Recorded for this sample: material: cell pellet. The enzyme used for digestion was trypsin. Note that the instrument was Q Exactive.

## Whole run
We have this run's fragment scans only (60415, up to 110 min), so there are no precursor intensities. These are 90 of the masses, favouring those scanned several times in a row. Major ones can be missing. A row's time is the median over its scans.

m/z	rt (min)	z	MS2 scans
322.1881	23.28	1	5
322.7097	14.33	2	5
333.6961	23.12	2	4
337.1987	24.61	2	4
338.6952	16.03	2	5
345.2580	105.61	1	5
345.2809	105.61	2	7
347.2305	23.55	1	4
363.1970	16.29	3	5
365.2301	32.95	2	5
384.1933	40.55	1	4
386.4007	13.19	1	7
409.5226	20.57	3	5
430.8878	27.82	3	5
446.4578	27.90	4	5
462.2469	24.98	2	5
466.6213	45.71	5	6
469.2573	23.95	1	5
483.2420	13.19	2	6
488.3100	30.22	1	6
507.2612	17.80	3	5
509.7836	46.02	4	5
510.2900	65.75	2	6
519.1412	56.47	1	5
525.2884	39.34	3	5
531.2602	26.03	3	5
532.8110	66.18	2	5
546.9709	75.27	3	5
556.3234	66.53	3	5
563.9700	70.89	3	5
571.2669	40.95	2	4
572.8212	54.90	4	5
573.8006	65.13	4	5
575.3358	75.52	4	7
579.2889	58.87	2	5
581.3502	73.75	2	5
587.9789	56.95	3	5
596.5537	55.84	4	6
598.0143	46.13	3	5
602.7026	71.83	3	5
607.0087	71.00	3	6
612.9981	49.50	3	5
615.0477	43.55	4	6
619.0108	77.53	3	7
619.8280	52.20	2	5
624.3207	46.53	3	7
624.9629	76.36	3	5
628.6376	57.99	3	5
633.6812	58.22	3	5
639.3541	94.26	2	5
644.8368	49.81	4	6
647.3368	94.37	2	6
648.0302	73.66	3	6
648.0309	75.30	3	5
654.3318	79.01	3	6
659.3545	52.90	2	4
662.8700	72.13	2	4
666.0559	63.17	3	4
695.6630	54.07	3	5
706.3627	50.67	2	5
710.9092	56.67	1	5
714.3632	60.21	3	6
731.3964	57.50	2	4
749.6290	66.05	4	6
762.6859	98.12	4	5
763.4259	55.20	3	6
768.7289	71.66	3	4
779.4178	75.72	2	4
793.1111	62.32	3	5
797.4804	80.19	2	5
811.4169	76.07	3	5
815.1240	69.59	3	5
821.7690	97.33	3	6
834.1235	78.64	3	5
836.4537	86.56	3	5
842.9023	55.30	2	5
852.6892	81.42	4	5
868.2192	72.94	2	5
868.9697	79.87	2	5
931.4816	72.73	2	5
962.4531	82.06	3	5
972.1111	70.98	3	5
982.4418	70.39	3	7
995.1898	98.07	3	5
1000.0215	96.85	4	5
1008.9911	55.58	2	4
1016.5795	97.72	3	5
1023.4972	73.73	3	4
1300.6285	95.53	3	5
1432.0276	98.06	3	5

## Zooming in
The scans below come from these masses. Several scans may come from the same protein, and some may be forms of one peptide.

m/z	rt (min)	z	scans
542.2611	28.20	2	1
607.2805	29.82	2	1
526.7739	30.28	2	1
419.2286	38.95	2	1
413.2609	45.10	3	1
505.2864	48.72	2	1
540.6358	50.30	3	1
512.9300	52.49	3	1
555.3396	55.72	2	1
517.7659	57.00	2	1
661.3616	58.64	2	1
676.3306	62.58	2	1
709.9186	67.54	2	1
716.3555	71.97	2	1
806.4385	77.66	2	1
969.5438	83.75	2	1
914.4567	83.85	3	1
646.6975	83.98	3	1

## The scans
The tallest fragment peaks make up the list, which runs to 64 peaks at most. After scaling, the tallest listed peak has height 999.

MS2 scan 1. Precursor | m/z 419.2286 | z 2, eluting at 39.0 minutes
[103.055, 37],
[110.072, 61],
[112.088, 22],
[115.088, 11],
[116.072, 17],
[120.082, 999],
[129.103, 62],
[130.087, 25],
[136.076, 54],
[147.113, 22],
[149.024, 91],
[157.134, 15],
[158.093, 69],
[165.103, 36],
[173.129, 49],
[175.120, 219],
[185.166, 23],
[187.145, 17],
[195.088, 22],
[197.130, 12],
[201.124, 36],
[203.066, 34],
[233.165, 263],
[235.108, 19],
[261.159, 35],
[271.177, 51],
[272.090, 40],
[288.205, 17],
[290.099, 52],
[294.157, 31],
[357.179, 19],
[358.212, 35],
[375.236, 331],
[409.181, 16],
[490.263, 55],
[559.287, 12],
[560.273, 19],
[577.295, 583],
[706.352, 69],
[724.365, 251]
Annotated peaks:
* 175.12 = y1 +R
* 288.21 = y2 +L
* 375.24 = y3 +S
* 490.26 = y4 +D
* 577.30 = y5 +S
* 724.37 = y6 +F
* 261.16 = b2 +LF
* 158.09 = y1-NH3
* 271.18 = y2-NH3
* 358.21 = y3-NH3
* 559.29 = y5-H2O
* 560.27 = y5-NH3
* 706.35 = y6-H2O
* 233.17 = a2
* 173.13 = internal SL-CO
* 201.12 = internal SL
* 203.07 = internal SD
* 235.11 = internal FS
* 272.09 = internal SDS-H2O
* 290.10 = internal SDS
* 112.09 = imm(R-NH3)
* 120.08 = imm(F)
Peptide call: LFSDSLR (99%)

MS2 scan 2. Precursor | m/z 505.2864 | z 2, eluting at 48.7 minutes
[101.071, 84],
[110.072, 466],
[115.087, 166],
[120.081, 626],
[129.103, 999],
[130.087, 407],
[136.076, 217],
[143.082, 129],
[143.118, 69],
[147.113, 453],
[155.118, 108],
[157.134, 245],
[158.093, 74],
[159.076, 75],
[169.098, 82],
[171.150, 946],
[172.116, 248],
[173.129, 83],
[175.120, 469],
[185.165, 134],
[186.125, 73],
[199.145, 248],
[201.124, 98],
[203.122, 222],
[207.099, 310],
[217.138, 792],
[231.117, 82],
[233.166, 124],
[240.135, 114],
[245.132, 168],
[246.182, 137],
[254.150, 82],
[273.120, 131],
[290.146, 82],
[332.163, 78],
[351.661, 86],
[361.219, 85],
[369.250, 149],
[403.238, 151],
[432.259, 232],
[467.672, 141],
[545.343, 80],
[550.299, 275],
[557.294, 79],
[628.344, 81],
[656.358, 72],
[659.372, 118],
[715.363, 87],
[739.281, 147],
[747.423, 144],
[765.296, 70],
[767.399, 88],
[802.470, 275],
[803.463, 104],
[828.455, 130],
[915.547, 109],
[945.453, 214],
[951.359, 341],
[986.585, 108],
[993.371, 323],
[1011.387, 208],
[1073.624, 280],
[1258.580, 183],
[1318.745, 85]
Annotated peaks: nothing assigned
Peptide call: unassigned

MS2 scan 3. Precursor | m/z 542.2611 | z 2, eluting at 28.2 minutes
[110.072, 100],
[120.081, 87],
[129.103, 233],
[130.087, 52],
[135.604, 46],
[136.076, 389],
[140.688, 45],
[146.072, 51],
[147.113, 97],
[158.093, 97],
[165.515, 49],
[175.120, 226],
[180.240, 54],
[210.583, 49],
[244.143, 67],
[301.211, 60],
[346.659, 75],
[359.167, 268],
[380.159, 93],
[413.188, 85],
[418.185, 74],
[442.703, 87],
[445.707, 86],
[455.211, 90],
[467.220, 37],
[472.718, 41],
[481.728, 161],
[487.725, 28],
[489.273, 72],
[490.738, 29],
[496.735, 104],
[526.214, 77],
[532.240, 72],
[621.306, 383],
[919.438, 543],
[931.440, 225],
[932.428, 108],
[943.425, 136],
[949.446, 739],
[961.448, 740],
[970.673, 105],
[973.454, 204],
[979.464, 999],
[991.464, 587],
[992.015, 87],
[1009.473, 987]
Annotated peaks: nothing assigned
Peptide call: unknown

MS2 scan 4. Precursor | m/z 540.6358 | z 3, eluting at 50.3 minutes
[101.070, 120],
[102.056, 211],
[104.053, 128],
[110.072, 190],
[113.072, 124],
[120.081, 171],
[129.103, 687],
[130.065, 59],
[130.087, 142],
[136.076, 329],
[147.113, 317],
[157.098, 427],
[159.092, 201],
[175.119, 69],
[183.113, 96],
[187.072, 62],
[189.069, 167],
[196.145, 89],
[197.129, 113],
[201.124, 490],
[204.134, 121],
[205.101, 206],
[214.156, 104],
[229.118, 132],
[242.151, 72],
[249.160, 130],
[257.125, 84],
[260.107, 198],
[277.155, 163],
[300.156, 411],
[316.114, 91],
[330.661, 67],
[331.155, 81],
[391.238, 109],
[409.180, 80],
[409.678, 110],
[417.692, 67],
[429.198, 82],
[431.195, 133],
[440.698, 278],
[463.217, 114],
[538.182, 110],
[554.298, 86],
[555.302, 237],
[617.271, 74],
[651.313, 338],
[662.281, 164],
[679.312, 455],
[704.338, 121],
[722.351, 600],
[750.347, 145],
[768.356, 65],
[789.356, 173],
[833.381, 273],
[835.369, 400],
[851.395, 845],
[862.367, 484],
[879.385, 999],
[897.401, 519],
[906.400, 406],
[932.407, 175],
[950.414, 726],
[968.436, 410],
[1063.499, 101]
Annotated peaks:
* 147.11 = y1 +K
* 204.13 = y2 +G
* 129.10 = y1-H2O
* 130.09 = y1-NH3
* 205.10 = a2
* 104.05 = imm(M)
Peptide call: TMGMALKPATLLSTGK (60%); alternatively something else (40%)

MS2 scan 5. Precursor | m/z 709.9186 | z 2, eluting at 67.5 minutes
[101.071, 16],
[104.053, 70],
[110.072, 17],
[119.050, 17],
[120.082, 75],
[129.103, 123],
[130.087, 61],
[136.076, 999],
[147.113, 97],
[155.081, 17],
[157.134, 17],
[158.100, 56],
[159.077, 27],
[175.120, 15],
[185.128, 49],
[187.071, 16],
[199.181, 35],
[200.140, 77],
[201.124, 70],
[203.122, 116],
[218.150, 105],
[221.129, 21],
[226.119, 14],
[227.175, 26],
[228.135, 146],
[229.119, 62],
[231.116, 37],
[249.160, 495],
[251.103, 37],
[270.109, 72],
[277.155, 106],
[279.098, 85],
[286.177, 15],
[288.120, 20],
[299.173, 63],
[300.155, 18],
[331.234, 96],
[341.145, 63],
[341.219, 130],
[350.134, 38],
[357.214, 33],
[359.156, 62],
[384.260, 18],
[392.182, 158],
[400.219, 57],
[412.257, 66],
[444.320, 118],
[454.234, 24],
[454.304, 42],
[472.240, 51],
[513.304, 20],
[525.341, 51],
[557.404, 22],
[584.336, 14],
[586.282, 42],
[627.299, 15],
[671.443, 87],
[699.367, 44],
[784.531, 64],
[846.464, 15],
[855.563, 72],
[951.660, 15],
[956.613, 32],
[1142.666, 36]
Annotated peaks:
* 147.11 = y1 +K
* 218.15 = y2 +A
* 331.23 = y3 +L
* 444.32 = y4 +L
* 557.40 = y5 +I
* 671.44 = y6 +N
* 784.53 = y7 +I
* 855.56 = y8 +A
* 956.61 = y9 +T
* 277.16 = b2 +LY
* 392.18 = b3 +D
* 129.10 = y1-H2O
* 130.09 = y1-NH3
* 200.14 = y2-H2O
* 201.12 = y2-NH3
* 384.26 = y7-NH3^2+
* 249.16 = a2
* 157.13 = internal AI-CO
* 159.08 = internal DA-CO
* 185.13 = internal AI
* 187.07 = internal DA
* 199.18 = internal IL-CO
* 227.18 = internal IL
* 228.14 = internal IN
* 251.10 = internal YD-CO
* 270.11 = internal DAT-H2O
* 279.10 = internal YD
* 286.18 = internal TAI
* 288.12 = internal DAT
* 299.17 = internal AIN
* 341.22 = internal INI
* 350.13 = internal YDA
* 357.21 = internal ATAI
* 359.16 = internal DATA
* 400.22 = internal TAIN
* 412.26 = internal AINI
* 454.30 = internal INIL
* 136.08 = imm(Y)
Peptide call: LYDATAINILLAK (99%)

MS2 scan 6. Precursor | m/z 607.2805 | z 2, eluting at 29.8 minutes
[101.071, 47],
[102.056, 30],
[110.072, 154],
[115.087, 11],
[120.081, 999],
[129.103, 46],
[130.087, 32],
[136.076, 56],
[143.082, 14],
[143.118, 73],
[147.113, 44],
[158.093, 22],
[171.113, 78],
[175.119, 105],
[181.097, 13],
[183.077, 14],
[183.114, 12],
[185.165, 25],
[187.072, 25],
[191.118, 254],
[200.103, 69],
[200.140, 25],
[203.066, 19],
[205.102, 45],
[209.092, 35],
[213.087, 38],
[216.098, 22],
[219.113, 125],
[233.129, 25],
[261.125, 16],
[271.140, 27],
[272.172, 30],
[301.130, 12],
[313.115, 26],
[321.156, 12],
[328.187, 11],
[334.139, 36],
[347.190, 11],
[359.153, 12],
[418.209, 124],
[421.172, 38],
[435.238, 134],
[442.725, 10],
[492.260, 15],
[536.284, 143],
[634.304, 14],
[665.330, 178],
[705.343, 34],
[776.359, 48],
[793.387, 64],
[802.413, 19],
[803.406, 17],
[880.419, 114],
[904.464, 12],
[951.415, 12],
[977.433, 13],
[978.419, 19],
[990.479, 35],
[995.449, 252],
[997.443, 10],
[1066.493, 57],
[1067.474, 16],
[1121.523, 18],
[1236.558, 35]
Annotated peaks:
* 175.12 = y1 +R
* 435.24 = y3 +PY
* 536.28 = y4 +T
* 665.33 = y5 +E
* 793.39 = y6 +Q
* 880.42 = y7 +S
* 995.45 = y8 +D
* 1066.49 = y9 +A
* 219.11 = b2 +FA
* 334.14 = b3 +D
* 421.17 = b4 +S
* 158.09 = y1-NH3
* 321.16 = y2-NH3
* 418.21 = y3-NH3
* 776.36 = y6-NH3
* 977.43 = y8-H2O
* 978.42 = y8-NH3
* 191.12 = a2
* 187.07 = internal AD
* 203.07 = internal DS
* 216.10 = internal SQ
* 233.13 = internal PY-CO
* 261.13 = internal PY
* 101.07 = imm(Q)
* 102.06 = imm(E)
* 120.08 = imm(F)
* 136.08 = imm(Y)
Peptide call: FADSQETPYR (99%)

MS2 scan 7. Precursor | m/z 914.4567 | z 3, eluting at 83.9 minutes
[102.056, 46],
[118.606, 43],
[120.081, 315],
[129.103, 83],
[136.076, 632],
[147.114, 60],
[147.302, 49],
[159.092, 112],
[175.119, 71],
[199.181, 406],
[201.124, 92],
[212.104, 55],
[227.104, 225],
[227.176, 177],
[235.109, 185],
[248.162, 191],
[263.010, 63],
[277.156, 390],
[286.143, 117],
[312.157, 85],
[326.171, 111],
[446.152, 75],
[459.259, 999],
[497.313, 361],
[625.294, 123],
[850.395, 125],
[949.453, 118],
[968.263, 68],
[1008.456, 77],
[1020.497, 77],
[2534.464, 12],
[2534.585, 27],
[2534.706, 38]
Annotated peaks:
* 147.11 = y1 +K
* 248.16 = y2 +T
* 459.26 = y4 +PN
* 850.40 = y7 +DFE
* 949.45 = y8 +V
* 1020.50 = y9 +A
* 277.16 = b2 +LY
* 129.10 = y1-H2O
* 286.14 = y5-NH3^2+
* 199.18 = internal LL-CO
* 212.10 = internal PN
* 227.10 = internal PE
* 227.18 = internal LL
* 235.11 = internal YA
* 326.17 = internal PEV
* 446.15 = internal QDSD
* 102.06 = imm(E)
* 120.08 = imm(F)
* 136.08 = imm(Y)
* 159.09 = imm(W)
Peptide call: LYVWQDSDPEVLLYAVDFEPNTK (90%)

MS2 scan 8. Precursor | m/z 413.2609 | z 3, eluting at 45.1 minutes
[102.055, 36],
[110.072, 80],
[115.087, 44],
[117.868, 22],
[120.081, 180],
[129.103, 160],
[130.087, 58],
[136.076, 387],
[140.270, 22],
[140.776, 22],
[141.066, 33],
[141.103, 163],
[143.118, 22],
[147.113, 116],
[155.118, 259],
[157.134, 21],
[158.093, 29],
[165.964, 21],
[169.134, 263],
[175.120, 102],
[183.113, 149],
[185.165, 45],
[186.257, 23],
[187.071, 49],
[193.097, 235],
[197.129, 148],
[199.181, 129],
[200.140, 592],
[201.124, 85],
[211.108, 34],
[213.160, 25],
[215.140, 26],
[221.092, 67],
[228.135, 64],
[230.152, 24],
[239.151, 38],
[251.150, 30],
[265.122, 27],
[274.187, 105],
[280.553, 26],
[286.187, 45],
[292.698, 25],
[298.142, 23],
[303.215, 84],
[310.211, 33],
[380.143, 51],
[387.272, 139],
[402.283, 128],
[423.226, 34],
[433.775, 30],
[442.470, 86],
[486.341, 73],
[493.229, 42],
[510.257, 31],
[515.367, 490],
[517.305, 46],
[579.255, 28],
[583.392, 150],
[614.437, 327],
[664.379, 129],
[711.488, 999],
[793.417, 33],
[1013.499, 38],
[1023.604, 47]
Annotated peaks:
* 147.11 = y1 +K
* 303.22 = y2 +R
* 402.28 = y3 +V
* 515.37 = y4 +I
* 614.44 = y5 +V
* 711.49 = y6 +P
* 228.14 = b2 +NI
* 129.10 = y1-H2O
* 130.09 = y1-NH3
* 286.19 = y2-NH3
* 211.11 = b2-NH3
* 510.26 = b5-NH3
* 200.14 = a2
* 169.13 = internal PV-CO
* 185.17 = internal VI-CO
* 187.07 = internal AD
* 197.13 = internal PV
* 213.16 = internal VI
* 310.21 = internal LPV
Peptide call: NIADLPVIVRK (99%)

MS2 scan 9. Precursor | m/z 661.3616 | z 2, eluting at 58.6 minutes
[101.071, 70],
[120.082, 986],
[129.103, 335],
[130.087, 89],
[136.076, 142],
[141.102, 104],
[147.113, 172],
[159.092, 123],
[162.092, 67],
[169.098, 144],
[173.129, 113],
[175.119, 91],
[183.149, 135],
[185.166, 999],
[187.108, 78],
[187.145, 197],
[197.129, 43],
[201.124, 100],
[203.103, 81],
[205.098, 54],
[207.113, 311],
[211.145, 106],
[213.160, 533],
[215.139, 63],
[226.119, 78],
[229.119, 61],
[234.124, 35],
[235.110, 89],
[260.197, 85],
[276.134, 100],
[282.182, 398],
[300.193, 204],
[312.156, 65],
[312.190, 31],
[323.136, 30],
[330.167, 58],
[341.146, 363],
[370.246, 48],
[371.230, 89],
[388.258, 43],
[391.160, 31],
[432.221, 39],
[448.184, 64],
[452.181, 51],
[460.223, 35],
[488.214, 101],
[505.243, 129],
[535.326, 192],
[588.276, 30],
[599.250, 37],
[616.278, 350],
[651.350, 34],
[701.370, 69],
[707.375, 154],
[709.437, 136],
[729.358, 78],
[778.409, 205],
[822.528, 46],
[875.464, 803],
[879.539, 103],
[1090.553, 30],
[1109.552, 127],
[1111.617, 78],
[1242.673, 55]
Annotated peaks:
* 147.11 = y1 +K
* 260.20 = y2 +I
* 388.26 = y3 +Q
* 535.33 = y4 +F
* 707.38 = y6 +GD
* 778.41 = y7 +A
* 875.46 = y8 +P
* 213.16 = b2 +IV
* 300.19 = b3 +S
* 129.10 = y1-H2O
* 130.09 = y1-NH3
* 370.25 = y3-H2O
* 371.23 = y3-NH3
* 282.18 = b3-H2O
* 185.17 = a2
* 141.10 = internal PA-CO
* 169.10 = internal PA
* 187.11 = internal VS
* 207.11 = internal SF-CO
* 226.12 = internal PAG
* 235.11 = internal SF
* 276.13 = internal FQ
* 341.15 = internal PAGD
* 391.16 = internal DFQ
* 448.18 = internal GDFQ
* 488.21 = internal PAGDF
* 616.28 = internal PAGDFQ
* 101.07 = imm(Q)
* 120.08 = imm(F)
Peptide call: IVSFPAGDFQIK (99%)

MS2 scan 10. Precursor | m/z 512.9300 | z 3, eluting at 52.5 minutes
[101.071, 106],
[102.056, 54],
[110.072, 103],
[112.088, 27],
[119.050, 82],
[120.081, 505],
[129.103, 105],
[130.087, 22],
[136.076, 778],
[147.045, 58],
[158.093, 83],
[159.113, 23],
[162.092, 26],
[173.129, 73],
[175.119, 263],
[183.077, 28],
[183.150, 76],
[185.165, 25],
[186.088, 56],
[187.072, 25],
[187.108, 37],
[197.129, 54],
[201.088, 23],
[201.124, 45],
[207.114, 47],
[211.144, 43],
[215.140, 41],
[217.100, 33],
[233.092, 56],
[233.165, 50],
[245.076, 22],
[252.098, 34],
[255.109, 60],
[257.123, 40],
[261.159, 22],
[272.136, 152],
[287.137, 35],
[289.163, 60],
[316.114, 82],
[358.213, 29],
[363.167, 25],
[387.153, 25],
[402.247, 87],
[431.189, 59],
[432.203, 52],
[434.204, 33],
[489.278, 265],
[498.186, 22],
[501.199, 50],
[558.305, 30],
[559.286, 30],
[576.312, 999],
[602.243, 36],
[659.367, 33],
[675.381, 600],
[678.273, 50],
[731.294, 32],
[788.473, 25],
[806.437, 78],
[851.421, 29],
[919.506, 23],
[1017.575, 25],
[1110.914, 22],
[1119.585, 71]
Annotated peaks:
* 175.12 = y1 +R
* 289.16 = y2 +N
* 402.25 = y3 +L
* 489.28 = y4 +S
* 576.31 = y5 +S
* 675.38 = y6 +V
* 363.17 = b3 +FSQ
* 434.20 = b4 +A
* 678.27 = b6 +ED
* 158.09 = y1-NH3
* 272.14 = y2-NH3
* 558.31 = y5-H2O
* 559.29 = y5-NH3
* 217.10 = b2-H2O
* 207.11 = a2
* 159.11 = internal VS-CO
* 173.13 = internal SL-CO
* 183.08 = internal AE-H2O
* 187.07 = internal DA
* 187.11 = internal VS
* 201.09 = internal AE
* 201.12 = internal SL
* 245.08 = internal ED
* 287.14 = internal SQA
* 316.11 = internal AED
* 387.15 = internal AEDA
* 101.07 = imm(Q)
* 102.06 = imm(E)
* 112.09 = imm(R-NH3)
* 120.08 = imm(F)
Peptide call: FSQAEDAIVSSLNR (99%)

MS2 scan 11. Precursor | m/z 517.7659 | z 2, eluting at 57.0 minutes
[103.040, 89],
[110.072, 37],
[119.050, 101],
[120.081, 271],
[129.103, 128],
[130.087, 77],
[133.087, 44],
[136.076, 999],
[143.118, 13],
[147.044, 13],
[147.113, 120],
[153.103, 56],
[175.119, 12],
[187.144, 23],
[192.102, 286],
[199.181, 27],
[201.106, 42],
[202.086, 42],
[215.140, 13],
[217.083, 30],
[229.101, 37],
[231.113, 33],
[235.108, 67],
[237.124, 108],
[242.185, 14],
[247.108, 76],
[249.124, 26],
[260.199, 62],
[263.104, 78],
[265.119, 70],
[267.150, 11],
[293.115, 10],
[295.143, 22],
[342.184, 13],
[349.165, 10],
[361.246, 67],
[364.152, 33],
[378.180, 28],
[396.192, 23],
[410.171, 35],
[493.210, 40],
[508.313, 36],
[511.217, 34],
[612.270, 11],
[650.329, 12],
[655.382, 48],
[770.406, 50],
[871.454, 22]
Annotated peaks:
* 147.11 = y1 +K
* 260.20 = y2 +L
* 361.25 = y3 +T
* 508.31 = y4 +F
* 655.38 = y5 +F
* 770.41 = y6 +D
* 871.45 = y7 +T
* 265.12 = b2 +YT
* 129.10 = y1-H2O
* 130.09 = y1-NH3
* 242.19 = y2-H2O
* 247.11 = b2-H2O
* 237.12 = a2
* 187.14 = internal TL-CO
* 215.14 = internal TL
* 217.08 = internal TD
* 231.11 = internal FT-H2O
* 235.11 = internal DF-CO
* 249.12 = internal FT
* 263.10 = internal DF
* 267.15 = internal FF-CO
* 295.14 = internal FF
* 364.15 = internal TDF
* 378.18 = internal FFT-H2O
* 396.19 = internal FFT
* 410.17 = internal DFF
* 511.22 = internal TDFF
* 120.08 = imm(F)
* 136.08 = imm(Y)
Peptide call: YTDFFTLK (99%)

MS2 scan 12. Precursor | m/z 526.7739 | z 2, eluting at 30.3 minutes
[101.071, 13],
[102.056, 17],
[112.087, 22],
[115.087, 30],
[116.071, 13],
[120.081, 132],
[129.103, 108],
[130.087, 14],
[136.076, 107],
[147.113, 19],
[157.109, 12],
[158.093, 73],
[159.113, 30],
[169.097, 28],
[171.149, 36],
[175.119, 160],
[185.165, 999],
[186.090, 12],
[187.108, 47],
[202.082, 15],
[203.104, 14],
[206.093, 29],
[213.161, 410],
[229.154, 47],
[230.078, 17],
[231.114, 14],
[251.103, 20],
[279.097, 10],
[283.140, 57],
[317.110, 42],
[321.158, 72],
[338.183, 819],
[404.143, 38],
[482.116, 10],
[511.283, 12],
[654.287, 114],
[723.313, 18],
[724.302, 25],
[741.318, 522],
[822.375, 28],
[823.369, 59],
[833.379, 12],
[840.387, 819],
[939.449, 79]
Annotated peaks:
* 175.12 = y1 +R
* 338.18 = y2 +Y
* 654.29 = y5 +SND
* 741.32 = y6 +S
* 840.39 = y7 +V
* 939.45 = y8 +V
* 213.16 = b2 +LV
* 157.11 = y1-H2O
* 158.09 = y1-NH3
* 321.16 = y2-NH3
* 723.31 = y6-H2O
* 822.38 = y7-H2O
* 185.17 = a2
* 159.11 = internal VS-CO
* 169.10 = internal VS-H2O
* 187.11 = internal VS
* 202.08 = internal SN
* 230.08 = internal ND
* 251.10 = internal DY-CO
* 279.10 = internal DY
* 317.11 = internal SND
* 404.14 = internal SSND
* 112.09 = imm(R-NH3)
* 136.08 = imm(Y)
Peptide call: LVVSSNDYR (99%)

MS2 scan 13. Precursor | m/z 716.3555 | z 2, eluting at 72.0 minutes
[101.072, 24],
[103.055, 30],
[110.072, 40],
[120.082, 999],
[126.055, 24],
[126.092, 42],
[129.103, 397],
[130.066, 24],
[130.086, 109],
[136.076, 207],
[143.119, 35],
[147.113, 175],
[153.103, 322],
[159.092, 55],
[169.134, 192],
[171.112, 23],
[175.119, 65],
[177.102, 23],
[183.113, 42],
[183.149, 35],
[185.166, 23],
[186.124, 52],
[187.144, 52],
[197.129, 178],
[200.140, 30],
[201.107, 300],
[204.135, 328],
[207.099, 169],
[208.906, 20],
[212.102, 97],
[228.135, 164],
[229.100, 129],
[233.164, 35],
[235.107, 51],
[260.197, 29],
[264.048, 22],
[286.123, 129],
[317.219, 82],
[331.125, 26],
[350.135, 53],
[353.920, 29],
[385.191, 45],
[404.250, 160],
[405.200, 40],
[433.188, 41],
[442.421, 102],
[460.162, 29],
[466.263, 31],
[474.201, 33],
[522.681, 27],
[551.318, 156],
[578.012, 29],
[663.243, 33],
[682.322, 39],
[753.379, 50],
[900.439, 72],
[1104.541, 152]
Annotated peaks:
* 147.11 = y1 +K
* 204.14 = y2 +G
* 317.22 = y3 +L
* 404.25 = y4 +S
* 551.32 = y5 +F
* 753.38 = y7 +SD
* 900.44 = y8 +F
* 1104.54 = y10 +GF
* 197.13 = b2 +VP
* 385.19 = b4 +MG
* 129.10 = y1-H2O
* 130.09 = y1-NH3
* 186.12 = y2-H2O
* 169.13 = a2
* 143.12 = internal LG-CO
* 171.11 = internal LG
* 201.11 = internal PM-CO
* 229.10 = internal PM
* 235.11 = internal FS
* 286.12 = internal PMG
* 350.14 = internal FSD
* 433.19 = internal PMGF
* 120.08 = imm(F)
Peptide call: VPMGFFSDFSLGK (99%)

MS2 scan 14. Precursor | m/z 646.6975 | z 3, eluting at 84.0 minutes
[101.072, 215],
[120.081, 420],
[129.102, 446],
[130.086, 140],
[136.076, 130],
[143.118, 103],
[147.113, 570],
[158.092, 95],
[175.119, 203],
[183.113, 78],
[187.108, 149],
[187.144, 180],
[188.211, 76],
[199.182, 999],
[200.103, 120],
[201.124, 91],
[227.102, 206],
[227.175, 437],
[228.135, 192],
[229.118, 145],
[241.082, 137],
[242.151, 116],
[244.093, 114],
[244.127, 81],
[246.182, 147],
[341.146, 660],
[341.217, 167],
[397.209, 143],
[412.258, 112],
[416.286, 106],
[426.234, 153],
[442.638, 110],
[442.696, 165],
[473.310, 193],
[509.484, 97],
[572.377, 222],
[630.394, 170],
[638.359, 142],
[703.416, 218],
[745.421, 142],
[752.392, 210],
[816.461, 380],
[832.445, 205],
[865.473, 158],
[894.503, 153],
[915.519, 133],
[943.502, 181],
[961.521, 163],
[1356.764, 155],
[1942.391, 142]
Annotated peaks:
* 147.11 = y1 +K
* 246.18 = y2 +V
* 416.29 = y4 +GL
* 473.31 = y5 +G
* 572.38 = y6 +V
* 703.42 = y7 +M
* 832.45 = y8 +E
* 227.18 = b2 +LI
* 341.22 = b3 +N
* 412.26 = b4 +A
* 638.36 = b6 +PE
* 752.39 = b7 +N
* 865.47 = b8 +I
* 129.10 = y1-H2O
* 130.09 = y1-NH3
* 943.50 = y9-NH3
* 961.52 = b9-NH3
* 199.18 = a2
* 227.10 = internal PE
* 228.14 = internal IN
* 242.15 = internal LQ
* 244.09 = internal EN
* 341.15 = internal PEN
* 101.07 = imm(Q)
Peptide call: LINAPENILQEMVGGLVK (99%)

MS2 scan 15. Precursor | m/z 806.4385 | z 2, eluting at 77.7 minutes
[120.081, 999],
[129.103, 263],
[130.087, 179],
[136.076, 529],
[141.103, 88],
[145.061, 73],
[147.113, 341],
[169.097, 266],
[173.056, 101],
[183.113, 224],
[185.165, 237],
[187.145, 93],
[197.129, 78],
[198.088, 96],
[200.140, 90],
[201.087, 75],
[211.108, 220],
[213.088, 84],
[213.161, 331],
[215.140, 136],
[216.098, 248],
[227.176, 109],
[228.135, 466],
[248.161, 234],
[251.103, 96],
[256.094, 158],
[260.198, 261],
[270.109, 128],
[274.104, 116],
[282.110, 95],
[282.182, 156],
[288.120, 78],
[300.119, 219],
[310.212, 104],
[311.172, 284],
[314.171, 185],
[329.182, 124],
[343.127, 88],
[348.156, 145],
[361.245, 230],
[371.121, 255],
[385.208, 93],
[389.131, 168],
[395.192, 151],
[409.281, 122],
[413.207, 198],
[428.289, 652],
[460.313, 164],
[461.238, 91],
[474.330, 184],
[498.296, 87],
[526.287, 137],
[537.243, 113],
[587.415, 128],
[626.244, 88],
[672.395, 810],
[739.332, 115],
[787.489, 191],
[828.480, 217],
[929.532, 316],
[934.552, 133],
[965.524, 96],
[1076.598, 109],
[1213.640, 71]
Annotated peaks:
* 147.11 = y1 +K
* 248.16 = y2 +T
* 361.25 = y3 +L
* 474.33 = y4 +L
* 587.42 = y5 +L
* 787.49 = y7 +AE
* 934.55 = y8 +F
* 228.14 = b2 +IN
* 329.18 = b3 +T
* 129.10 = y1-H2O
* 130.09 = y1-NH3
* 211.11 = b2-NH3
* 311.17 = b3-H2O
* 200.14 = a2
* 270.11 = internal TAD-H2O
* 288.12 = internal TAD
* 314.17 = internal AEL
* 348.16 = internal FAE
* 461.24 = internal FAEL
* 120.08 = imm(F)
* 136.08 = imm(Y)
Peptide call: INTADYFAELLLTK (99%)

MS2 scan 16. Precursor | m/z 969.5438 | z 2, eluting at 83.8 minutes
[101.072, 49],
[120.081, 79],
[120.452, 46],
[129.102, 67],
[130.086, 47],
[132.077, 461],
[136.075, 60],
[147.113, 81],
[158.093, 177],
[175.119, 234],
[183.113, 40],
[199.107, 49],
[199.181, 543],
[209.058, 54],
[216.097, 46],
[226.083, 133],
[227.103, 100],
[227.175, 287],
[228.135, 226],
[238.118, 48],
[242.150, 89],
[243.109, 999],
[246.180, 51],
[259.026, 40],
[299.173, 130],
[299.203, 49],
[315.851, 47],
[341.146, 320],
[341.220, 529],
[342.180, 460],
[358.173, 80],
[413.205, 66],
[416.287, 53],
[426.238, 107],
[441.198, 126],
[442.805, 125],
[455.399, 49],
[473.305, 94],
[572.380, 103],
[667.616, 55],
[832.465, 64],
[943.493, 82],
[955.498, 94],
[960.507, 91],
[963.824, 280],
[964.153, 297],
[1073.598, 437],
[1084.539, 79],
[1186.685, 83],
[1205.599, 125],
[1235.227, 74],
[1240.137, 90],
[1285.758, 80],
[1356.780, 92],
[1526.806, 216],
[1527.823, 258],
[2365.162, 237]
Same neutral mass as scan 14, at another charge and at about the same time. The peaks in common include that scan's b2, b3, y1, y2, y4, y5, y6 and y8.
Annotated peaks:
* 147.11 = y1 +K
* 246.18 = y2 +V
* 416.29 = y4 +GL
* 473.31 = y5 +G
* 572.38 = y6 +V
* 832.47 = y8 +EM
* 960.51 = y9 +Q
* 1073.60 = y10 +L
* 1186.69 = y11 +I
* 1526.81 = y14 +PEN
* 227.18 = b2 +LI
* 341.22 = b3 +N
* 129.10 = y1-H2O
* 130.09 = y1-NH3
* 943.49 = y9-NH3
* 199.18 = a2
* 228.14 = internal GGL
* 299.17 = internal INA
* 341.15 = internal PEN
* 101.07 = imm(Q)
Peptide call: LINAPENILQEMVGGLVK (99%)

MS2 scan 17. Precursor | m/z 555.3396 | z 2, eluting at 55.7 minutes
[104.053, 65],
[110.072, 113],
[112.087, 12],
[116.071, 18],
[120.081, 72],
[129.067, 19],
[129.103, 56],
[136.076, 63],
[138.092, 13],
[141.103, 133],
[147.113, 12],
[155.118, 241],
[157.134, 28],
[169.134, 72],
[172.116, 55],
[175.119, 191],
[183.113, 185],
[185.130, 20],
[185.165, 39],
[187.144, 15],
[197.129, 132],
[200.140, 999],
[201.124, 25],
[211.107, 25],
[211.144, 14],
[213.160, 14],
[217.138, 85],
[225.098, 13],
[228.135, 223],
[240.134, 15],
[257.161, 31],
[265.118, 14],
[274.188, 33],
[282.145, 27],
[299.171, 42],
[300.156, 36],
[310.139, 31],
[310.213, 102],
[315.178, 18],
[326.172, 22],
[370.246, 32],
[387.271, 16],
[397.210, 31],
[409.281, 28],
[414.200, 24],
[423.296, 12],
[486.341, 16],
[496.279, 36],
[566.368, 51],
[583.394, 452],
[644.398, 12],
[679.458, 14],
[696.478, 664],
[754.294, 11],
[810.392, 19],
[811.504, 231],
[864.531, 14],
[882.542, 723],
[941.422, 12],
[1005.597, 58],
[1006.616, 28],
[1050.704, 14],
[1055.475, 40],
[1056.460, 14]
Against scan 8, this peptide measures about 128.10 Da lighter. The peaks in common include that scan's b2. Shifted by that mass: scan 8's y2 to 175.12 (y1 here), y3 to 274.19 (y2 here), y4 to 387.27 (y3 here), y5 to 486.34 (y4 here), y6 to 583.39 (y5 here).
Annotated peaks:
* 175.12 = y1 +R
* 274.19 = y2 +V
* 387.27 = y3 +I
* 486.34 = y4 +V
* 583.39 = y5 +P
* 696.48 = y6 +L
* 811.50 = y7 +D
* 882.54 = y8 +A
* 228.14 = b2 +NI
* 299.17 = b3 +A
* 414.20 = b4 +D
* 257.16 = y2-NH3
* 370.25 = y3-NH3
* 566.37 = y5-NH3
* 679.46 = y6-NH3
* 864.53 = y8-H2O
* 211.11 = b2-NH3
* 282.15 = b3-NH3
* 200.14 = a2
* 157.13 = internal IA-CO
* 169.13 = internal PV-CO
* 185.13 = internal IA
* 185.17 = internal VI-CO
* 197.13 = internal PV
* 211.14 = internal LP
* 213.16 = internal VI
* 300.16 = internal IAD
* 310.21 = internal LPV
* 326.17 = internal DLP
* 397.21 = internal ADLP
* 409.28 = internal PVIV
* 423.30 = internal LPVI
* 112.09 = imm(R-NH3)
Peptide call: NIADLPVIVR (99%)

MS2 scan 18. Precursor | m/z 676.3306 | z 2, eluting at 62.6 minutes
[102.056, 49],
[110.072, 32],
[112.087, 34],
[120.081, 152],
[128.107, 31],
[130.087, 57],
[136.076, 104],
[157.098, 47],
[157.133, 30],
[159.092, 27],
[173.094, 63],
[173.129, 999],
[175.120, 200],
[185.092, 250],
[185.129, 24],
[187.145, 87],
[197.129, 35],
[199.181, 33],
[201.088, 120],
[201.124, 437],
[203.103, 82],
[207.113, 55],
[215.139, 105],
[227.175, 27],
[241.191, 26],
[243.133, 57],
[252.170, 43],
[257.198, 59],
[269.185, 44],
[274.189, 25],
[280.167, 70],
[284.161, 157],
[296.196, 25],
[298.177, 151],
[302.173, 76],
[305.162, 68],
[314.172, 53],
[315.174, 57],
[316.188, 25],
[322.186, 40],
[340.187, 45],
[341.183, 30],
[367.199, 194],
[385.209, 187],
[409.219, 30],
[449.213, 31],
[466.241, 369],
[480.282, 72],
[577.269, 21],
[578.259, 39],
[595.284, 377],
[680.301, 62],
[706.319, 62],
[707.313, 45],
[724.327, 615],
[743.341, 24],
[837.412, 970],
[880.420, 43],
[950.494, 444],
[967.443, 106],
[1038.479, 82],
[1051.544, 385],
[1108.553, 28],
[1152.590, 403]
Annotated peaks:
* 175.12 = y1 +R
* 680.30 = y5
* 880.42 = y7 +SL
* 967.44 = y8 +S
* 1038.48 = y9 +A
* 201.09 = b2 +AE
* 314.17 = b3 +L
* 385.21 = b4 +A
* 367.20 = b4-H2O
* 173.09 = a2
* 102.06 = imm(E)
* 112.09 = imm(R-NH3)
* 159.09 = imm(W)
Peptide call: AELASSLGMMWR (90%)
Likely co-fragmented peptide: SLTTLLEEGSFR [z=2] - b2 201.12, b3 302.17, y2 322.19, y3 409.22, y4 466.24, y5 595.28, y6 724.33, y7 837.41, y8 950.49, y9 1051.54, y10 1152.59

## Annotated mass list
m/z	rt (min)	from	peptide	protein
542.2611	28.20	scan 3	unknown	-
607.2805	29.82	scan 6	FADSQETPYR	Uncharacterized protein (A0A0B7GXP3)
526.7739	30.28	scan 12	LVVSSNDYR	Uncharacterized protein (A0A0B7H035)
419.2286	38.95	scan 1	LFSDSLR	Uncharacterized protein (A0A0B7H035)
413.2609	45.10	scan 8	NIADLPVIVRK	dhaK
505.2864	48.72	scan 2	unknown	-
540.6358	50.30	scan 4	TMGMALKPATLLSTGK (uncertain)	dhaK, if the peptide is right
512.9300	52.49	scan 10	FSQAEDAIVSSLNR	Uncharacterized protein (A0A0B7GXP3)
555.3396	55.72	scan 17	NIADLPVIVR	dhaK
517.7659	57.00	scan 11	YTDFFTLK	Uncharacterized protein (A0A0B7GXP3)
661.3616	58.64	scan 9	IVSFPAGDFQIK	Uncharacterized protein (A0A0B7H035)
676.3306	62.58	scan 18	AELASSLGMMWR	Uncharacterized protein (A0A0B7GXP3)
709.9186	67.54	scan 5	LYDATAINILLAK	Uncharacterized protein (A0A0B7GXP3)
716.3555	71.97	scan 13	VPMGFFSDFSLGK	ABC transporter ATP-binding protein (A0AAE6IS13)
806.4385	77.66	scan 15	INTADYFAELLLTK	dhaK
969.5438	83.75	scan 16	LINAPENILQEMVGGLVK	dhaK
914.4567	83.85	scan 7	LYVWQDSDPEVLLYAVDFEPNTK	Uncharacterized protein (A0A0B7GXP3)
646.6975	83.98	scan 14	LINAPENILQEMVGGLVK	dhaK

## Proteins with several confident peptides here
- Scans 1, 9 and 12: 3 peptides of Uncharacterized protein (TPHV1_40093, A0A0B7H035, Treponema phagedenis). These scans cover residues 32-43, 107-113 and 220-228 of its 322 residues.
- Scans 5, 6, 7, 10, 11 and 18: 6 peptides of Uncharacterized protein (TPHV1_180056, A0A0B7GXP3, Treponema phagedenis). These scans cover residues 92-116, 155-168, 203-225, 281-290 and 427-434 of its 678 residues.
- Scans 8, 14, 15, 16 and 17: 4 peptides of Dihydroxyacetone kinase subunit DhaK (dhaK, A0A0B7H1D8, Treponema phagedenis). These scans cover residues 4-21, 29-39 and 227-240 of its 330 residues. Scan 4 may belong here too.